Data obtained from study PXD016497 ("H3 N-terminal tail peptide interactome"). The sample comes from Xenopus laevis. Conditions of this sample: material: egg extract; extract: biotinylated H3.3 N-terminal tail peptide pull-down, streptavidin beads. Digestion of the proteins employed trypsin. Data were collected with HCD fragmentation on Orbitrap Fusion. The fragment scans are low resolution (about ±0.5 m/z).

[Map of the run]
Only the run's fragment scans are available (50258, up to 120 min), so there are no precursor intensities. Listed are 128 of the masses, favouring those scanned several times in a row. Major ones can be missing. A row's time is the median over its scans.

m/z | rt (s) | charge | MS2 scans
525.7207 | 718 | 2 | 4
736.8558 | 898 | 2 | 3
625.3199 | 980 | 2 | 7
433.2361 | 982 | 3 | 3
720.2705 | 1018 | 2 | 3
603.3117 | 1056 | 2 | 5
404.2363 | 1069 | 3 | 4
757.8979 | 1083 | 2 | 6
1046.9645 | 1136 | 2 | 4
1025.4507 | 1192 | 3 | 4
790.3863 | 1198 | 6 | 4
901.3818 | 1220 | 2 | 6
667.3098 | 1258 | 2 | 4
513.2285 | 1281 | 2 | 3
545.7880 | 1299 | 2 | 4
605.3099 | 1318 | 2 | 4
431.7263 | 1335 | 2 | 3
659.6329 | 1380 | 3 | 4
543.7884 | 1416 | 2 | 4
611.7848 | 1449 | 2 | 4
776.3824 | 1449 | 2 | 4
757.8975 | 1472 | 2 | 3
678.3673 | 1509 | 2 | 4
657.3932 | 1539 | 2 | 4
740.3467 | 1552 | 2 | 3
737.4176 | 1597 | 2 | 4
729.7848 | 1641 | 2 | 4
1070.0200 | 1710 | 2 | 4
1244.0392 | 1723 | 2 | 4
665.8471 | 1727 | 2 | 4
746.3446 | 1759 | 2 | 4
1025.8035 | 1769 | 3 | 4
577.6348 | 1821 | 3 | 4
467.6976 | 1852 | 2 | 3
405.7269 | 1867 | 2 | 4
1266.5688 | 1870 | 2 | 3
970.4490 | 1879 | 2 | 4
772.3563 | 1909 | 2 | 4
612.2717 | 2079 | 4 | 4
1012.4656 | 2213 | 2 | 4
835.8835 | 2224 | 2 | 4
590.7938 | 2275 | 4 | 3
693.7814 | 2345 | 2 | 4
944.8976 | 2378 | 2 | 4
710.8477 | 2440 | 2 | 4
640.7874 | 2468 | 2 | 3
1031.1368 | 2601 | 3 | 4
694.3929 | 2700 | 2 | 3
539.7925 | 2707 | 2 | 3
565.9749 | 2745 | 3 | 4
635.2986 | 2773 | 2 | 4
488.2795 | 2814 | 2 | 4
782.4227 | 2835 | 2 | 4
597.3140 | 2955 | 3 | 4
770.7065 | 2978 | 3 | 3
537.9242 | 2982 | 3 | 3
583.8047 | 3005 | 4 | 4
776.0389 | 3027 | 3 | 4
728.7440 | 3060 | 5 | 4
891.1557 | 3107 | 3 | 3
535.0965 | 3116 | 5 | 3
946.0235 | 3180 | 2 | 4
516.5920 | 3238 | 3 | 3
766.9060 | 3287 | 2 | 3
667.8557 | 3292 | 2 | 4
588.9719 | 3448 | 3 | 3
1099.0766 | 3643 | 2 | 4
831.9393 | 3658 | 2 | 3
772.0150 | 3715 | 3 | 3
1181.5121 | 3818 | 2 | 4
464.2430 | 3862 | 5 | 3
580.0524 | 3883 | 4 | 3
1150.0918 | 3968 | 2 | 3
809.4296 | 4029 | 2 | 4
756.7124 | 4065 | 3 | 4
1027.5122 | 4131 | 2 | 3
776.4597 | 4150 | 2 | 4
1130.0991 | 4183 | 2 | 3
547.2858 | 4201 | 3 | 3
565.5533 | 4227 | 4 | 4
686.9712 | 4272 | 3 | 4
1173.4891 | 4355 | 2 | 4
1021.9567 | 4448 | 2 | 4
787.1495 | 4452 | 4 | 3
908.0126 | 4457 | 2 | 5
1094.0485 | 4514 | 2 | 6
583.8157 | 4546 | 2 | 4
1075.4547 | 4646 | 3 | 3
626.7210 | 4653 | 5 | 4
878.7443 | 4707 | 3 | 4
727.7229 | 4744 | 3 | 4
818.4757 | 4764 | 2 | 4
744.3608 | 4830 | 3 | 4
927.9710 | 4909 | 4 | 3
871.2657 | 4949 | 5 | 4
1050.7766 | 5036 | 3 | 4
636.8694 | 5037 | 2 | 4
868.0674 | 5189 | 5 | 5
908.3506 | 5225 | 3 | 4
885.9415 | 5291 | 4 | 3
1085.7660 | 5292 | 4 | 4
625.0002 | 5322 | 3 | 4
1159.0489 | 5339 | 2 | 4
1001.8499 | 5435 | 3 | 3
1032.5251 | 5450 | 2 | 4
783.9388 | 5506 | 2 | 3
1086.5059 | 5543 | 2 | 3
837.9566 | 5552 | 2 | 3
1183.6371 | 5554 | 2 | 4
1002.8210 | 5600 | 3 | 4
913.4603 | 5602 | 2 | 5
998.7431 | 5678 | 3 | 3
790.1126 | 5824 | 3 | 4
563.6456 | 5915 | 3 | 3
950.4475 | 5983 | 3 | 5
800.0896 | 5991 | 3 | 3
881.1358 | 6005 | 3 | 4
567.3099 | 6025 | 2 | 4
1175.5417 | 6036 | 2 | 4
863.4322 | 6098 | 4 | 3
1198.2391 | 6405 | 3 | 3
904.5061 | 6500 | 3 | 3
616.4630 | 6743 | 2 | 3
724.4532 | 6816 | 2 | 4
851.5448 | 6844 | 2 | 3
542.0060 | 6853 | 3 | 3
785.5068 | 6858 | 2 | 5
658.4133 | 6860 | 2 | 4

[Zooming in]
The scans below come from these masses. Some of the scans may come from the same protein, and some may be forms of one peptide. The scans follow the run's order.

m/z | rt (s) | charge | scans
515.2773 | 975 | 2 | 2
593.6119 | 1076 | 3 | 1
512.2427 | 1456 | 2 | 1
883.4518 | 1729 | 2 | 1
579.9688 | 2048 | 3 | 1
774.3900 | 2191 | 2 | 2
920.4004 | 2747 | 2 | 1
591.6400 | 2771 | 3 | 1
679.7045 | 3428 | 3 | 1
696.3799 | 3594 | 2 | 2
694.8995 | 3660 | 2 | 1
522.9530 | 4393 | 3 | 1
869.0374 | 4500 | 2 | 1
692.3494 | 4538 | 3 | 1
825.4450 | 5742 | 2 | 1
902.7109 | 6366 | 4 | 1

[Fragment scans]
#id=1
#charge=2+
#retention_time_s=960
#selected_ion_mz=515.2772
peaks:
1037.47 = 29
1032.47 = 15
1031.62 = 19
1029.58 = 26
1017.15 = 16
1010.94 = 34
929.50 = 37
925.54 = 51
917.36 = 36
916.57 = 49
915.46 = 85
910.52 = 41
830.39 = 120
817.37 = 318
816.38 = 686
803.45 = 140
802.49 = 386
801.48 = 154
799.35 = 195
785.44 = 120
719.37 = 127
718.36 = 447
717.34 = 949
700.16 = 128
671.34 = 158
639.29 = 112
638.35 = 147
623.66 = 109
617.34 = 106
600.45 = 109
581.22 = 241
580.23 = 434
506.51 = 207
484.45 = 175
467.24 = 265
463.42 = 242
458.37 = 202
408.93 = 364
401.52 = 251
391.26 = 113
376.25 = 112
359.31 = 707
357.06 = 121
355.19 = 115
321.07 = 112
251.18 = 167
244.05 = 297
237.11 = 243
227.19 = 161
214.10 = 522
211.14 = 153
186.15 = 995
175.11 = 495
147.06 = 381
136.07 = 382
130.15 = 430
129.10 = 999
Peptide call: unknown

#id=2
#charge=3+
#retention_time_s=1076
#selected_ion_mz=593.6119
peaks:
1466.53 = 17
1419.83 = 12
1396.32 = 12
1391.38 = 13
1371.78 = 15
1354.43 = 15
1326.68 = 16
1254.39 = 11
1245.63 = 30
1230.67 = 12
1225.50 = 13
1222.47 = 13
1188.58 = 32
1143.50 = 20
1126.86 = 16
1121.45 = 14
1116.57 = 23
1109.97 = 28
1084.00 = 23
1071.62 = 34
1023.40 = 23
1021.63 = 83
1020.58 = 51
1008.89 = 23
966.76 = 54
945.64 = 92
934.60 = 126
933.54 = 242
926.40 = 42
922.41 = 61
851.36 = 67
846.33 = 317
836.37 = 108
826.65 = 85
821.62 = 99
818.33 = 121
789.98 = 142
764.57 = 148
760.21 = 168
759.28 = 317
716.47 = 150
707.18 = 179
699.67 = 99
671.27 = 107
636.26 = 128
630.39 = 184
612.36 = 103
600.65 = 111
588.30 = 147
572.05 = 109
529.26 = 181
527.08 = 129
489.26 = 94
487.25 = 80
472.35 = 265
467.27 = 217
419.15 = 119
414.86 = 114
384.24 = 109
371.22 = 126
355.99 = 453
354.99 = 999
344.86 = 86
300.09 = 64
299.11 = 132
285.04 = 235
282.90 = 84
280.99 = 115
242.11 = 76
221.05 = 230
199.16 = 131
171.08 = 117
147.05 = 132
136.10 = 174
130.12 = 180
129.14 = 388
Peptide call: READGTESPEAFAAEAK
Confidence in the match: confident
Close rivals: none in contention
What each peak is: 129.14 is a1 or y1-H2O | 846.33 is b8 | 759.28 is b7 | 472.35 is b9++ or b4 | 933.54 is y9 | 467.27 is y9++ | 630.39 is b6 | 529.26 is b5 | 707.18 is y7 | 760.21 is b7 iso1 | 147.05 is y1 | 636.26 is y6 | 934.60 is y9 iso1 | 419.15 is y8++ | 414.86 is b8-H2O++ | 572.05 is b11++ | 836.37 is y8 | 612.36 is b6-H2O | 489.26 is y5 | 1020.58 is y10 | 926.40 is b9-NH3 | 1143.50 is b11

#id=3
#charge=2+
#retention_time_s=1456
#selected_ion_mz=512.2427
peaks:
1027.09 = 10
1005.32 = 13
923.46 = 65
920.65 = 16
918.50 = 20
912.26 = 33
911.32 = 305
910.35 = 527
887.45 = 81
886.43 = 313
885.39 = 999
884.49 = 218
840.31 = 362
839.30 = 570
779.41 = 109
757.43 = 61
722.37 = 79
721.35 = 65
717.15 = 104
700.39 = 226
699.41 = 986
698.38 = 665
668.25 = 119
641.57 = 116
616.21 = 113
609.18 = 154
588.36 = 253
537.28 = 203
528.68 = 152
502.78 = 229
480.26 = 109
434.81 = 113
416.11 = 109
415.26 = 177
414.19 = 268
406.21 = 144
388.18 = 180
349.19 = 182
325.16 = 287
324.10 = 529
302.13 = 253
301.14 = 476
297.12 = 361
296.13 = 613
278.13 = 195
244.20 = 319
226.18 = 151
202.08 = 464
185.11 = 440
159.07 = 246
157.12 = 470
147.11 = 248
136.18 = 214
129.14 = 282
Peptide call: IAGNMGMAMK
Confidence in the match: confident
Close rivals: none in contention
What each peak is: 839.30 is y8 | 910.35 is y9 | 157.12 is a2 | 185.11 is b2 | 840.31 is y8 iso1 | 911.32 is y9 iso1 | 129.14 is y1-H2O | 147.11 is y1 | 537.28 is y5 | 278.13 is y2 | 349.19 is y3 | 668.25 is y6 | 480.26 is y4

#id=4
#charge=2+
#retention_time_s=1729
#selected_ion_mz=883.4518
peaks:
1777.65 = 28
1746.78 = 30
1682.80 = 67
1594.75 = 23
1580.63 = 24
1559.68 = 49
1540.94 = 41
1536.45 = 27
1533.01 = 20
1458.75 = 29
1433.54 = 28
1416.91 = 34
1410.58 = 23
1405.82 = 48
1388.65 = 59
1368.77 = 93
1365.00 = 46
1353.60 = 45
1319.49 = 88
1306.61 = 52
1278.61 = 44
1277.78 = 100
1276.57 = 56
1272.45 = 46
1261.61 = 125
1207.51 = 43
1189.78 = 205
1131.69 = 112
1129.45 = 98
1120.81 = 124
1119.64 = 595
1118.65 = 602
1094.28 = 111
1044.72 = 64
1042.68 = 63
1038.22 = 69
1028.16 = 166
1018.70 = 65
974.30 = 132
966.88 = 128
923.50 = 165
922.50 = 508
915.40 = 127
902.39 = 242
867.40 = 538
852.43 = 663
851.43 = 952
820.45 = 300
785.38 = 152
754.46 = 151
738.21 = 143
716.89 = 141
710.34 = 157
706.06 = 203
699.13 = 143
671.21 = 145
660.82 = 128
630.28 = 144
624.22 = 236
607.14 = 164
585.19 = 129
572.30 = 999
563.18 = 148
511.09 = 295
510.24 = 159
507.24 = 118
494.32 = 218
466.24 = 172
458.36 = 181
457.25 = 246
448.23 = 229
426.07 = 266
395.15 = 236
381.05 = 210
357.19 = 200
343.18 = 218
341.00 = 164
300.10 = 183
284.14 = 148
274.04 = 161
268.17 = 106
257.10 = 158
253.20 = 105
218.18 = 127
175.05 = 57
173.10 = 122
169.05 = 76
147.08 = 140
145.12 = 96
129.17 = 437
Peptide call: TATSESAPVAPPAEPAAAK
Confidence in the match: confident
Close rivals: none in contention
What each peak is: 851.43 is y9 | 852.43 is y9 iso1 | 1118.65 is y12 | 922.50 is y10 | 129.17 is y1-H2O | 457.25 is y5 | 343.18 is b4-H2O or y4-NH3 | 1189.78 is y13 | 923.50 is y10 iso1 | 274.04 is b3 | 257.10 is b3-NH3 | 754.46 is y8 | 630.28 is b7-H2O | 147.08 is y1 | 915.40 is b10 | 218.18 is y2 | 173.10 is b2 | 145.12 is a2 | 1276.57 is y14 | 1405.82 is y15

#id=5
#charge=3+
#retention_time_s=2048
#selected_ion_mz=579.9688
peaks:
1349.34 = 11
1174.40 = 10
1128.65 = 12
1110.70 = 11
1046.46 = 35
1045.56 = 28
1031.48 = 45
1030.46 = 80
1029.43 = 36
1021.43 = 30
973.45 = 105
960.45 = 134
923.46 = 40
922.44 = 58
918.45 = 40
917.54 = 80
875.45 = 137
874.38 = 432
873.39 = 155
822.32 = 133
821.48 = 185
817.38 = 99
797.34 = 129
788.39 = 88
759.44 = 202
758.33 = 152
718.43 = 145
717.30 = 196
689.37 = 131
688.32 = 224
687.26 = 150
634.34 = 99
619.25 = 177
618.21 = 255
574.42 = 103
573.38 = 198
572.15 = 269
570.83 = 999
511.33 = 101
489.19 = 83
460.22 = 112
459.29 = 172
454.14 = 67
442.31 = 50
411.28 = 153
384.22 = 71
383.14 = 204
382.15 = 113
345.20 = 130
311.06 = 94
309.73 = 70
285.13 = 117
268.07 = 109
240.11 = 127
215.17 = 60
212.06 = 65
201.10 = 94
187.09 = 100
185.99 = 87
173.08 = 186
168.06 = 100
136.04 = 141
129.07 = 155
Peptide call: RGFQEVVTPNVYNSK
Confidence in the match: confident
Close rivals: none in contention
What each peak is: 618.21 is b5 | 717.30 is b6 | 821.48 is y7 | 459.29 is b8++ | 129.07 is a1 or y1-H2O | 411.28 is y7++ | 136.04 is immonium Y | 511.33 is y4 or y9++ | 185.99 is a2 | 489.19 is b4 | 917.54 is b8 | 309.73 is b5++ | 922.44 is y8 | 918.45 is b8 iso1 | 923.46 is y8 iso1 | 1021.43 is y9 | 1128.65 is b10

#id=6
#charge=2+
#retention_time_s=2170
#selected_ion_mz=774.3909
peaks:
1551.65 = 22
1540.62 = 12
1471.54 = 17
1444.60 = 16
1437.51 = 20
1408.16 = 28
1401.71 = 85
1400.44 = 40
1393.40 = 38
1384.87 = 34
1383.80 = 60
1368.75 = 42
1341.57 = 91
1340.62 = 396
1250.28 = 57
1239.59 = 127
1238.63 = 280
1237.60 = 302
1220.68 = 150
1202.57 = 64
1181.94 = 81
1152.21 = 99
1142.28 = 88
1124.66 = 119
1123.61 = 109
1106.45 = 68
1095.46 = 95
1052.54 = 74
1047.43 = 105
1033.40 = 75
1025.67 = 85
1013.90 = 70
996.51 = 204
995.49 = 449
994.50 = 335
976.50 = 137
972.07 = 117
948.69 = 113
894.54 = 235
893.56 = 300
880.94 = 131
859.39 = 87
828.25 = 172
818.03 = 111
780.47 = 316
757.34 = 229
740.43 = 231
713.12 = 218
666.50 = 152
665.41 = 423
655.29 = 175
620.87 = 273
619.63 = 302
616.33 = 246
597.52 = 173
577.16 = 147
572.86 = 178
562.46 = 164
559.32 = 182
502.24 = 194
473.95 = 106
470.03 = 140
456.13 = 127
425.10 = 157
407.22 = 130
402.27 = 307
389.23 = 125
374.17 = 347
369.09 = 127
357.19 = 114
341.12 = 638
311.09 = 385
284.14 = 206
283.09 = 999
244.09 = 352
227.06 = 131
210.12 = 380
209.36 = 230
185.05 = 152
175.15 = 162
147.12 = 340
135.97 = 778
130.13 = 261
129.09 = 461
Peptide call: FYNETIDYKNLK
Confidence in the match: confident
Close rivals: none in contention
What each peak is: 283.09 is a2 | 135.97 is immonium Y | 129.09 is y1-H2O | 665.41 is y5 | 311.09 is b2 | 374.17 is y3 | 147.12 is y1 | 994.50 is y8 | 780.47 is y6 | 1237.60 is y10 | 619.63 is y10++ | 893.56 is y7 | 1238.63 is y10 iso1 | 502.24 is y4 | 655.29 is b5 | 562.46 is y9++ | 425.10 is b3 | 666.50 is y5 iso1 | 1220.68 is y10-NH3 | 976.50 is y8-H2O | 407.22 is b3-H2O | 357.19 is y3-NH3 | 1123.61 is y9 | 1401.71 is b11 | 1106.45 is y9-NH3

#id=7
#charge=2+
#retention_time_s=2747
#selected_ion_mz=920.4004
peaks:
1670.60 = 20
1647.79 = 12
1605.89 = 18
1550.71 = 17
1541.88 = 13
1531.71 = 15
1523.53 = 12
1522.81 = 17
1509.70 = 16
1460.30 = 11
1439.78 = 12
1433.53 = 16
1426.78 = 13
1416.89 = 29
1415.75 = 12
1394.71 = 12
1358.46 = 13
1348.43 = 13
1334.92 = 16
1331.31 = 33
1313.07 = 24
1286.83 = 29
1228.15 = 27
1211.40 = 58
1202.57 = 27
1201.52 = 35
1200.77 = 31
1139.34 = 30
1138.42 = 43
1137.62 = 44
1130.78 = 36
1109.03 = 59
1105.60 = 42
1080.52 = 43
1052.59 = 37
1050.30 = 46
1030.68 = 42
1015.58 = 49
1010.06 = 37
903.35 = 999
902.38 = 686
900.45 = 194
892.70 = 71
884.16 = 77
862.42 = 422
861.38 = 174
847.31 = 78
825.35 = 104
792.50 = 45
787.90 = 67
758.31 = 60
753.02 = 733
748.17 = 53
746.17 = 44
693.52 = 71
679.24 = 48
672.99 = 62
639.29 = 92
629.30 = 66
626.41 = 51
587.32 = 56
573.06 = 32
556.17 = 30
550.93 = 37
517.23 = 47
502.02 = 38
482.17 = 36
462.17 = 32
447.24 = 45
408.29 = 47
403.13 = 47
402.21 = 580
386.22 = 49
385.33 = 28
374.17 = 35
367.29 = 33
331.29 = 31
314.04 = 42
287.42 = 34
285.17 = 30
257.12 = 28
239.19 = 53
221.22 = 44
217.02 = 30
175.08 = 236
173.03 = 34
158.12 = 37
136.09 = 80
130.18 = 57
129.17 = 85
Peptide call: YGDFRADDAAEFGYSR
Confidence in the match: confident
Close rivals: none in contention
What each peak is: 753.02 is y13++ | 175.08 is y1 | 900.45 is y8 | 825.35 is b7 | 639.29 is b5 | 629.30 is y5 | 758.31 is y6 | 1211.40 is b11 | 1015.58 is y9 | 221.22 is b2 | 158.12 is y1-NH3 | 482.17 is y4 | 1201.52 is y11 | 1202.57 is y11 iso1 | 1358.46 is b12

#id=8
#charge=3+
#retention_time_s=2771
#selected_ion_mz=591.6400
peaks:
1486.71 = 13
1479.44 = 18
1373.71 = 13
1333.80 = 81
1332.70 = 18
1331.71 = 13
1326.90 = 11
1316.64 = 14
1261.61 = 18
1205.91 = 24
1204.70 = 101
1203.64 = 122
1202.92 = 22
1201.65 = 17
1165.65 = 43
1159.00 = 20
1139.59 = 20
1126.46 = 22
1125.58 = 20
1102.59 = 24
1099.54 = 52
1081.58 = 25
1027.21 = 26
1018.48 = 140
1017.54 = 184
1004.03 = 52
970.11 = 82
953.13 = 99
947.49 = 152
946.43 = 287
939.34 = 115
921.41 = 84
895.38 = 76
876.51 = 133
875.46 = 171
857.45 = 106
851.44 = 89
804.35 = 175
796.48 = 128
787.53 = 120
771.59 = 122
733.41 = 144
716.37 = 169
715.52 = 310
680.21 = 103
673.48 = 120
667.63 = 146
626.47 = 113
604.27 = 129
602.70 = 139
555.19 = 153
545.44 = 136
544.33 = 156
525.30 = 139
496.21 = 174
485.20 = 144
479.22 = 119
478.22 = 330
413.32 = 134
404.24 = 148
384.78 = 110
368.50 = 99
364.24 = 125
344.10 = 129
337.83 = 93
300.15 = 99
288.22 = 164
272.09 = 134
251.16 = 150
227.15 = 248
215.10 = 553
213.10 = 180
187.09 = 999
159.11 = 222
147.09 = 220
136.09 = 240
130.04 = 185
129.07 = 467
Peptide call: TLEPEWAAAATEVKEK
Confidence in the match: confident
Close rivals: none in contention
What each peak is: 187.09 is a2 | 215.10 is b2 | 129.07 is y1-H2O | 715.52 is y13++ | 946.43 is y9 | 159.11 is immonium W | 147.09 is y1 | 1017.54 is y10 | 804.35 is y7 | 875.46 is y8 | 947.49 is y9 iso1 | 404.24 is y3 | 733.41 is y6 | 485.20 is b9++ or y4-H2O | 1018.48 is y10 iso1 | 602.70 is y11++ | 344.10 is b3 | 1203.64 is y11 | 857.45 is y8-H2O | 1204.70 is y11 iso1 | 1332.70 is y12

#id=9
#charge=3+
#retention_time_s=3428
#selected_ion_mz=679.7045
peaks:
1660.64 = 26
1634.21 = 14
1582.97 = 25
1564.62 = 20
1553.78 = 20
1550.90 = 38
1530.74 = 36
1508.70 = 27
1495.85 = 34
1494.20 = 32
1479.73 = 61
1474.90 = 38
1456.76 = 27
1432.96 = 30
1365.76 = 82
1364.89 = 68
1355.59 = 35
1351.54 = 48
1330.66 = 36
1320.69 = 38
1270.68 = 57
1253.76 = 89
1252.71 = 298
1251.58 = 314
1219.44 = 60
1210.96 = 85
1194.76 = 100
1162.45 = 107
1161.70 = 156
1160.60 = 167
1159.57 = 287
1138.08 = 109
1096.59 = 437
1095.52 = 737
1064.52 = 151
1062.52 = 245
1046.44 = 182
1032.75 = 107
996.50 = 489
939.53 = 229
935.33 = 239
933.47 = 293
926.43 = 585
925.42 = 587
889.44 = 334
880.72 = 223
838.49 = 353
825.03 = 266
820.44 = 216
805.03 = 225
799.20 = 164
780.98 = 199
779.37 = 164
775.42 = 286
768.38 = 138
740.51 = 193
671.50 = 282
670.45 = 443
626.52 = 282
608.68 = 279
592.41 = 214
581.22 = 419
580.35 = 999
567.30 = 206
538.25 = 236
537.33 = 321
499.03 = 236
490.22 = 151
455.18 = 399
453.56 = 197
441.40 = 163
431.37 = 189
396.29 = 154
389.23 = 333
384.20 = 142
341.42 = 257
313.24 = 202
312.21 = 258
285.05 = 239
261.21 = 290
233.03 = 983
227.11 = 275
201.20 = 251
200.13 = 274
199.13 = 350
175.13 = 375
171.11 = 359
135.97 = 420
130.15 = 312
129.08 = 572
Peptide call: FLQVANLGVVASGQNNIHR
Confidence in the match: confident
Close rivals: none in contention
What each peak is: 233.03 is a2 | 1095.52 is y10 | 925.42 is y8 | 996.50 is y9 | 1096.59 is y10 iso1 | 175.13 is y1 | 838.49 is y7 | 889.44 is y17++ | 389.23 is b3 | 1251.58 is y12 | 1252.71 is y12 iso1 | 261.21 is b2 | 775.42 is y15++ | 626.52 is y12++ | 825.03 is y16++ | 312.21 is y2 | 499.03 is y9++ | 820.44 is y7-H2O | 490.22 is y9-NH3++ or y9-H2O++ | 768.38 is b7-H2O | 1194.76 is y11 | 1364.89 is y13

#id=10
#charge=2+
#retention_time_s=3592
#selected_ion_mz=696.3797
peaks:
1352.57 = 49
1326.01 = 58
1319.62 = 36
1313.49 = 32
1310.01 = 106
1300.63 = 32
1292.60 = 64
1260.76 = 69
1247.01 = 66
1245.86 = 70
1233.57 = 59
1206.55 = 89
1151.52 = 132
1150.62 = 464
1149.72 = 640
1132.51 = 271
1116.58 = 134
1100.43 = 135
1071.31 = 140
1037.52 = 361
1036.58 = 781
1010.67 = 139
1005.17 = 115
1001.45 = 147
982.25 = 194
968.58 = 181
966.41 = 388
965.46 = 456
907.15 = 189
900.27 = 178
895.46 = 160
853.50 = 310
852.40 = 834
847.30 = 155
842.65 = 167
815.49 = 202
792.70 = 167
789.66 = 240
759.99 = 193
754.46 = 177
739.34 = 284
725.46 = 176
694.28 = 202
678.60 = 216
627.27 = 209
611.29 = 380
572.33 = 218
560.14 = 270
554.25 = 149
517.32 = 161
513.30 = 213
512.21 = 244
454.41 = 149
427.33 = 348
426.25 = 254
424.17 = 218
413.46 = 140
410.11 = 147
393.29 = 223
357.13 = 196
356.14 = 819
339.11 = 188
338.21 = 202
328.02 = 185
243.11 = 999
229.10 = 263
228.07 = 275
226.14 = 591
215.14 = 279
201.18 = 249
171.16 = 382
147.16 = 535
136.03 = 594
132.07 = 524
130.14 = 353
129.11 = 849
Peptide call: NQLAILQVSYDK
Confidence in the match: confident
Close rivals: none in contention
What each peak is: 243.11 is b2 | 129.11 is y1-H2O | 852.40 is y7 | 356.14 is b3 | 1036.58 is y9 | 1149.72 is y10 | 136.03 is immonium Y | 226.14 is b2-NH3 | 147.16 is y1 | 1150.62 is y10 iso1 | 965.46 is y8 | 611.29 is y5 | 1037.52 is y9 iso1 | 853.50 is y7 iso1 | 739.34 is y6 | 215.14 is a2 | 512.21 is y4 | 338.21 is b3-H2O | 357.13 is b3 iso1 | 410.11 is b4-NH3 | 1260.76 is y11-NH3

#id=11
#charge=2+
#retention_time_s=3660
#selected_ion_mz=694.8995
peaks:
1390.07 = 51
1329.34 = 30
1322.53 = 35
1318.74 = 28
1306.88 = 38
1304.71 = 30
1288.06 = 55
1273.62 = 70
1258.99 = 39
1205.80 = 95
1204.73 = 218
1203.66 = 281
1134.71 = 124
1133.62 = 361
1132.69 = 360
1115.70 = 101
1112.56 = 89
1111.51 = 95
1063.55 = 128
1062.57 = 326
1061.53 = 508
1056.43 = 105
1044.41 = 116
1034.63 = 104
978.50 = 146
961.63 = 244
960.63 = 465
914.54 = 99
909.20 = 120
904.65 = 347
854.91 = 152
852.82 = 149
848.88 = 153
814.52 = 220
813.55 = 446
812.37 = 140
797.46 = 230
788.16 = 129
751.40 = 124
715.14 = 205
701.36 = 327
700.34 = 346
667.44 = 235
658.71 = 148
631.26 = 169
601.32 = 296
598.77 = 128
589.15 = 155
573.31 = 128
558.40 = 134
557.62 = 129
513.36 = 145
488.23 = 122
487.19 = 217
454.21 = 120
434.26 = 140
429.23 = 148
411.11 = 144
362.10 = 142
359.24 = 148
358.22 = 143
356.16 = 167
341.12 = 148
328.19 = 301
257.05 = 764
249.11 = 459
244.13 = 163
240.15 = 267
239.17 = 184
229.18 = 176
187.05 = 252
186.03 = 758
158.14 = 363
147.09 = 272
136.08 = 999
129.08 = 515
Peptide call: NAAATFIVNGALVK
Confidence in the match: confident
Close rivals: none in contention
What each peak is: 257.05 is b3 | 186.03 is b2 | 129.08 is y1-H2O | 1061.53 is y10 | 960.63 is y9 | 813.55 is y8 | 158.14 is a2 | 1132.69 is y11 | 700.34 is y7 | 1062.57 is y10 iso1 | 328.19 is b4 | 601.32 is y6 | 1203.66 is y12 | 147.09 is y1 | 240.15 is b3-NH3 | 961.63 is y9 iso1 | 814.52 is y8 iso1 | 1204.73 is y12 iso1 | 487.19 is y5 | 239.17 is b3-H2O | 229.18 is a3 or y2-NH3 | 429.23 is b5 | 341.12 is y3-H2O | 359.24 is y3 | 411.11 is b5-H2O | 1115.70 is y11-NH3 or a12

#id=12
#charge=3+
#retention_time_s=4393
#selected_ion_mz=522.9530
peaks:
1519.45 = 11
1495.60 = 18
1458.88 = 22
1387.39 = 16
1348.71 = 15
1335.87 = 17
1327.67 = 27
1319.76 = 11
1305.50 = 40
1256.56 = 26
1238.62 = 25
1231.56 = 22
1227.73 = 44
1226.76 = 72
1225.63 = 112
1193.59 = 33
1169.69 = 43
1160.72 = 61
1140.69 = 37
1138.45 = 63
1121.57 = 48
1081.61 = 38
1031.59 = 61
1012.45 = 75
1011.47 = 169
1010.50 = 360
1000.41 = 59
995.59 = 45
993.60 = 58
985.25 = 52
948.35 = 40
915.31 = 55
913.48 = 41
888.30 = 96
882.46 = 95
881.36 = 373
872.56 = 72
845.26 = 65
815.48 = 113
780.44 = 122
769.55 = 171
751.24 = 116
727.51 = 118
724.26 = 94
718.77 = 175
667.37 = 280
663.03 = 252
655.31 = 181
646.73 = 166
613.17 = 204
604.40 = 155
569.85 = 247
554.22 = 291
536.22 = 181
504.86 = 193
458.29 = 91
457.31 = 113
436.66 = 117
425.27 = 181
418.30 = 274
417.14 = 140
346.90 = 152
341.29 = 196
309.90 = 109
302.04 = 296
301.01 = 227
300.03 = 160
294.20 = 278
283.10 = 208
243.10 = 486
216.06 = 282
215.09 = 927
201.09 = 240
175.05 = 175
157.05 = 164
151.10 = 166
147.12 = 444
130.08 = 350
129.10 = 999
Peptide call: LEVSKETLLEMFK
Confidence in the match: confident
Close rivals: none in contention
What each peak is: 129.10 is y1-H2O | 215.09 is a2 | 243.10 is b2 | 147.12 is y1 | 881.36 is y7 | 1010.50 is y8 | 554.22 is y4 | 667.37 is y5 | 294.20 is y2 | 663.03 is y11++ | 569.85 is y9++ | 613.17 is y10++ | 425.27 is y3 | 536.22 is y4-H2O | 1011.47 is y8 iso1 | 604.40 is y10-H2O++ | 780.44 is y6 | 727.51 is y12++ | 1225.63 is y10 | 882.46 is y7 iso1 | 1226.76 is y10 iso1 | 1121.57 is y9-NH3 | 995.59 is b9-H2O | 1256.56 is b11-NH3

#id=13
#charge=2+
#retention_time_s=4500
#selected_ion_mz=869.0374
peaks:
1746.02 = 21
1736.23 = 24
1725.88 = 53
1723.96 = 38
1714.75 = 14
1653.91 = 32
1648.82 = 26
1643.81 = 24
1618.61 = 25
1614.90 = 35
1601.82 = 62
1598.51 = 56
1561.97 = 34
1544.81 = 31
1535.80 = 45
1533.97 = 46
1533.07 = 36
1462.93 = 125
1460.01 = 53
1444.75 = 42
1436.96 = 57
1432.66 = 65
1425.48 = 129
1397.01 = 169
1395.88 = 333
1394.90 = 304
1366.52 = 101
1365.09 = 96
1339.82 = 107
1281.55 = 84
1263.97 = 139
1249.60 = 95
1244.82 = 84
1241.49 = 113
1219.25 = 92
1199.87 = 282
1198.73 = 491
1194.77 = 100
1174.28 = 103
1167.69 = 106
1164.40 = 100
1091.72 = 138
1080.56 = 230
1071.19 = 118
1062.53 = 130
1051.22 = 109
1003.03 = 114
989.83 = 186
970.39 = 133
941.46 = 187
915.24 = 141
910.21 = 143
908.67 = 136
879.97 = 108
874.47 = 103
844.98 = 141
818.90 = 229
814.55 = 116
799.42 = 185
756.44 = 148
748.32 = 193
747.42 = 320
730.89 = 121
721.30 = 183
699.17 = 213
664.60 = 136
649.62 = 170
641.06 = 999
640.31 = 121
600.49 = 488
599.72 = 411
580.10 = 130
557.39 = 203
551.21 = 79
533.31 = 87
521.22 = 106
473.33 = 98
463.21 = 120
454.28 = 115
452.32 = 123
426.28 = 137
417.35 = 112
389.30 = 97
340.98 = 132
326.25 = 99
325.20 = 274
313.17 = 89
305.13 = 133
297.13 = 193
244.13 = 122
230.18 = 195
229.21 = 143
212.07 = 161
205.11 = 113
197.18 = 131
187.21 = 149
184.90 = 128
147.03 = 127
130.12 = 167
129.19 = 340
Peptide call: AASIPVPLIKPVVFTGK
Confidence in the match: confident
Close rivals: none in contention
What each peak is: 1198.73 is y11 | 599.72 is y11++ | 129.19 is y1-H2O | 747.42 is y7 | 1394.90 is y13 | 1199.87 is y11 iso1 | 325.20 is b4-H2O | 230.18 is b3 | 748.32 is y7 iso1 | 649.62 is y12++ | 212.07 is b3-H2O | 187.21 is y2-NH3 | 305.13 is y3 | 147.03 is y1 | 452.32 is y4 | 521.22 is b6-H2O | 533.31 is y5-H2O | 551.21 is y5 | 1432.66 is b14 | 1533.97 is b15 | 1648.82 is y16-NH3

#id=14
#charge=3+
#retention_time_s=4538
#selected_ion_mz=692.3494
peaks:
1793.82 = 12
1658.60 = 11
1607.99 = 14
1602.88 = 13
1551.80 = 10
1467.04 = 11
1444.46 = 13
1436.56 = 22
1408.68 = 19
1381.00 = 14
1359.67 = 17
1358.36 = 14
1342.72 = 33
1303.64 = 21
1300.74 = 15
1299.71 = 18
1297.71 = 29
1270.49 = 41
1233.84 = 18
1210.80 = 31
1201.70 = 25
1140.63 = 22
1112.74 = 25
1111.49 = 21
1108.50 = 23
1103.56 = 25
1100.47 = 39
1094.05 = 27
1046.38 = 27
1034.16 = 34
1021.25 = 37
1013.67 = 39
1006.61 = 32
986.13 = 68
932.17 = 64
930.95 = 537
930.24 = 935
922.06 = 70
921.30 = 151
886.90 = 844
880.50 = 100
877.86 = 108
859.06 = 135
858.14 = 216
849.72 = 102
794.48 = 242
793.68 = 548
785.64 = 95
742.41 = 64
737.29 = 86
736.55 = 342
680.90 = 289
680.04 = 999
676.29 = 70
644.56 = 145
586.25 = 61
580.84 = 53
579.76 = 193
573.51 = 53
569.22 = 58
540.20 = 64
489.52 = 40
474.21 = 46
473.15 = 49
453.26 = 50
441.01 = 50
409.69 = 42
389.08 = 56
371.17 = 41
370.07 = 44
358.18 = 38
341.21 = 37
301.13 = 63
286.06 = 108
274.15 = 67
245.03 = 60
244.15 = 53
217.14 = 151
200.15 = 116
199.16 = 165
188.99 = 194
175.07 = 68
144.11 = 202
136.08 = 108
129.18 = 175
Peptide call: DTSGENIAESLVAEGLASRR
Confidence in the match: confident
Close rivals: none in contention
What each peak is: 680.04 is y13++ | 930.24 is y18++ | 886.90 is y17++ | 793.68 is y15++ | 736.55 is y14++ | 858.14 is y16++ | 188.99 is a2 | 579.76 is y11++ | 199.16 is b2-H2O | 921.30 is y18-H2O++ or y18-NH3++ | 217.14 is b2 | 644.56 is y12++ or b13++ | 286.06 is b3-H2O | 877.86 is y17-H2O++ or y17-NH3++ | 737.29 is b15++ | 175.07 is y1 | 586.25 is b6-H2O | 1100.47 is b11-NH3 | 1140.63 is y11-H2O

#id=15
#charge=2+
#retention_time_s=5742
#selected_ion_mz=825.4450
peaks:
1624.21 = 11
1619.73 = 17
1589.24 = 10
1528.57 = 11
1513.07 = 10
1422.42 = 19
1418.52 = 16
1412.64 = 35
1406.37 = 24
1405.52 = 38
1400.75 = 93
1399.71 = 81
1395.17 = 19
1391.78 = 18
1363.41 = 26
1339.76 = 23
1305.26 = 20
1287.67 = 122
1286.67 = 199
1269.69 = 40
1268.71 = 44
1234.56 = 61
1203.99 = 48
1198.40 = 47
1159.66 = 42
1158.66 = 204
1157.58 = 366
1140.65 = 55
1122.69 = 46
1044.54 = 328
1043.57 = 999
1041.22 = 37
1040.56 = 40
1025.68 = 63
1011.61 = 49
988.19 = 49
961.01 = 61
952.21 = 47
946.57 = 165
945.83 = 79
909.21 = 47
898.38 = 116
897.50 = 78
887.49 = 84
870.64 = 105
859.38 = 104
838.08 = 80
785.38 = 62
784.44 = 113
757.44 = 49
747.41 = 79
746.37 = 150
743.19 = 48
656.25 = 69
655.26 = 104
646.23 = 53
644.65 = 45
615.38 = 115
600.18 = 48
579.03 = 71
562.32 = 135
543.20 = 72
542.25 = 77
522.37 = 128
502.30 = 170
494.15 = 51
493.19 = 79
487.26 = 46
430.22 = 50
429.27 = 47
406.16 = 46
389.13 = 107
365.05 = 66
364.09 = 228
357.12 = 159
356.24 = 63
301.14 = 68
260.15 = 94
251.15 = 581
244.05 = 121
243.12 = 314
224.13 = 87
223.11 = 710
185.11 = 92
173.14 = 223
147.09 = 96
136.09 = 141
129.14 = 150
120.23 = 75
Peptide call: SYLENPSLMLLELK
Confidence in the match: confident
Close rivals: none in contention
What each peak is: 1043.57 is y9 | 223.11 is a2 | 251.15 is b2 | 1157.58 is y10 | 1044.54 is y9 iso1 | 243.12 is y2-NH3 | 364.09 is b3 | 1158.66 is y10 iso1 | 1286.67 is y11 | 502.30 is y4 | 946.57 is y8 | 746.37 is y6 | 129.14 is y1-H2O | 136.09 is immonium Y | 522.37 is y9++ | 1287.67 is y11 iso1 | 615.38 is y5 | 389.13 is y3 | 859.38 is y7 | 147.09 is y1 | 260.15 is y2 | 1399.71 is y12 | 493.19 is b4 | 747.41 is y6 iso1 | 365.05 is b3 iso1 | 1025.68 is y9-H2O | 1140.65 is y10-NH3 | 430.22 is y7++ | 1268.71 is y11-H2O

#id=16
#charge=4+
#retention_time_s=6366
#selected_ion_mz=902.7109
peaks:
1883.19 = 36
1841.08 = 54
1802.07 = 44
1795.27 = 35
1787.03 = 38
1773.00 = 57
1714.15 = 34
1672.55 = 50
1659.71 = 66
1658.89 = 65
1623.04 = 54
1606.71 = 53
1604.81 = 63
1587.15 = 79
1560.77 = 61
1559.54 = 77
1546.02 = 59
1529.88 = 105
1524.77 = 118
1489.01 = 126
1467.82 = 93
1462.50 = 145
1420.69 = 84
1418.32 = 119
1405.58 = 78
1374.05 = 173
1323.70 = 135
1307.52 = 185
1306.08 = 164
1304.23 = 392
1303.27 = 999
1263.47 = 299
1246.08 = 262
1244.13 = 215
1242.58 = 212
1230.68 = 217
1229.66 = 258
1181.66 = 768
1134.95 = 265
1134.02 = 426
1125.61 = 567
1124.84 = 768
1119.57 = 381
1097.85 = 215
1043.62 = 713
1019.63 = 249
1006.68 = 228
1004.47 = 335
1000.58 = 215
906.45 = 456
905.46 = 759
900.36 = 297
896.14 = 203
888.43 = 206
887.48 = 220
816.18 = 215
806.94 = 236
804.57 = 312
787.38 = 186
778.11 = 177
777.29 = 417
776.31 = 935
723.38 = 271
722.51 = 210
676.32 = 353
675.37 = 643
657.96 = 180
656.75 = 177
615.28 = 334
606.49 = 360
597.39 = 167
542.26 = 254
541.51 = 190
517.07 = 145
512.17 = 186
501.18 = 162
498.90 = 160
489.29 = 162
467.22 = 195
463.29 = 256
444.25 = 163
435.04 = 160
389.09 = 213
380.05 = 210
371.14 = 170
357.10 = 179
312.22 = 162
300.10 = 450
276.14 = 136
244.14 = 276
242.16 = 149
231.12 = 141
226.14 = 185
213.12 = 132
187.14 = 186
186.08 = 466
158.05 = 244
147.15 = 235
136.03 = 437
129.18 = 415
Peptide call: NANYKPVLVTEITDELHFYIQDVETGTQLEK
Confidence in the match: confident
Close rivals: none in contention
What each peak is: 776.31 is y7 | 1124.84 is b19++ | 905.46 is y8 | 675.37 is y6 | 186.08 is b2 | 906.45 is y8 iso1 | 300.10 is b3 | 136.03 is immonium Y | 1134.02 is y19++ | 777.29 is y7 iso1 | 129.18 is y1-H2O | 1119.57 is y10 | 676.32 is y6 iso1 | 1004.47 is y9 | 615.28 is b11++ | 1229.66 is b11 | 463.29 is b4 | 158.05 is a2 | 147.15 is y1 | 1006.68 is y26+++ | 887.48 is y8-H2O | 1230.68 is b11 iso1 | 389.09 is y3 or y7++ | 722.51 is b13++ or y18+++ | 787.38 is b7 | 371.14 is y3-H2O | 276.14 is y2

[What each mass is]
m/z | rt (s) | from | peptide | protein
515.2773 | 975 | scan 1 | not assigned | -
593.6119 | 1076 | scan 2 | READGTESPEAFAAEAK | snd1.L
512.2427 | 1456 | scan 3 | IAGNMGMAMK | Sterol carrier protein 2-like (A0A8J1KJD2)
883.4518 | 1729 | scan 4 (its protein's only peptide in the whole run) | TATSESAPVAPPAEPAAAK | Histone H1B-like (A0A8J1KP87) (rests on one peptide)
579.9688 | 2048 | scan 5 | RGFQEVVTPNVYNSK | threonine--tRNA ligase (A0A974I5X7)
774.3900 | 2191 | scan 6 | FYNETIDYKNLK | ndufa4.S
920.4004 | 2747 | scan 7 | YGDFRADDAAEFGYSR | snd1.L
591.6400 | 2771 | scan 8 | TLEPEWAAAATEVKEK | pdia6.S
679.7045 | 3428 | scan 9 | FLQVANLGVVASGQNNIHR | ap3b1.L
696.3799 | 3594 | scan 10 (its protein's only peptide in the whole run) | NQLAILQVSYDK | optn.S (rests on one peptide)
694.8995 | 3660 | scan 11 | NAAATFIVNGALVK | steep1
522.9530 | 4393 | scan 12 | LEVSKETLLEMFK | threonine--tRNA ligase (A0A974I5X7)
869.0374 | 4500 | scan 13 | AASIPVPLIKPVVFTGK | a variant or close relative of dbt.L
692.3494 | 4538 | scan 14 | DTSGENIAESLVAEGLASRR | snd1.L
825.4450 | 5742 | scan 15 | SYLENPSLMLLELK | dbt.L
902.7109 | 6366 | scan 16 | NANYKPVLVTEITDELHFYIQDVETGTQLEK | snd1.L

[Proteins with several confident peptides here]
- Scans 2, 7, 14 and 16: 4 peptides of Staphylococcal nuclease domain-containing protein (snd1.L, A0A8J0ULR2). These scans cover residues 113-132, 229-245, 676-706 and 892-907 of its 907 residues.
- Scans 5 and 12: 2 peptides of threonine--tRNA ligase (XELAEV_18008384mg, A0A974I5X7). These scans cover residues 217-229 and 365-379 of its 721 residues.
- Scans 13 and 15: 2 peptides of Dihydrolipoamide acetyltransferase component of pyruvate dehydrogenase complex (dbt.L, Q642P5) or of its close relatives.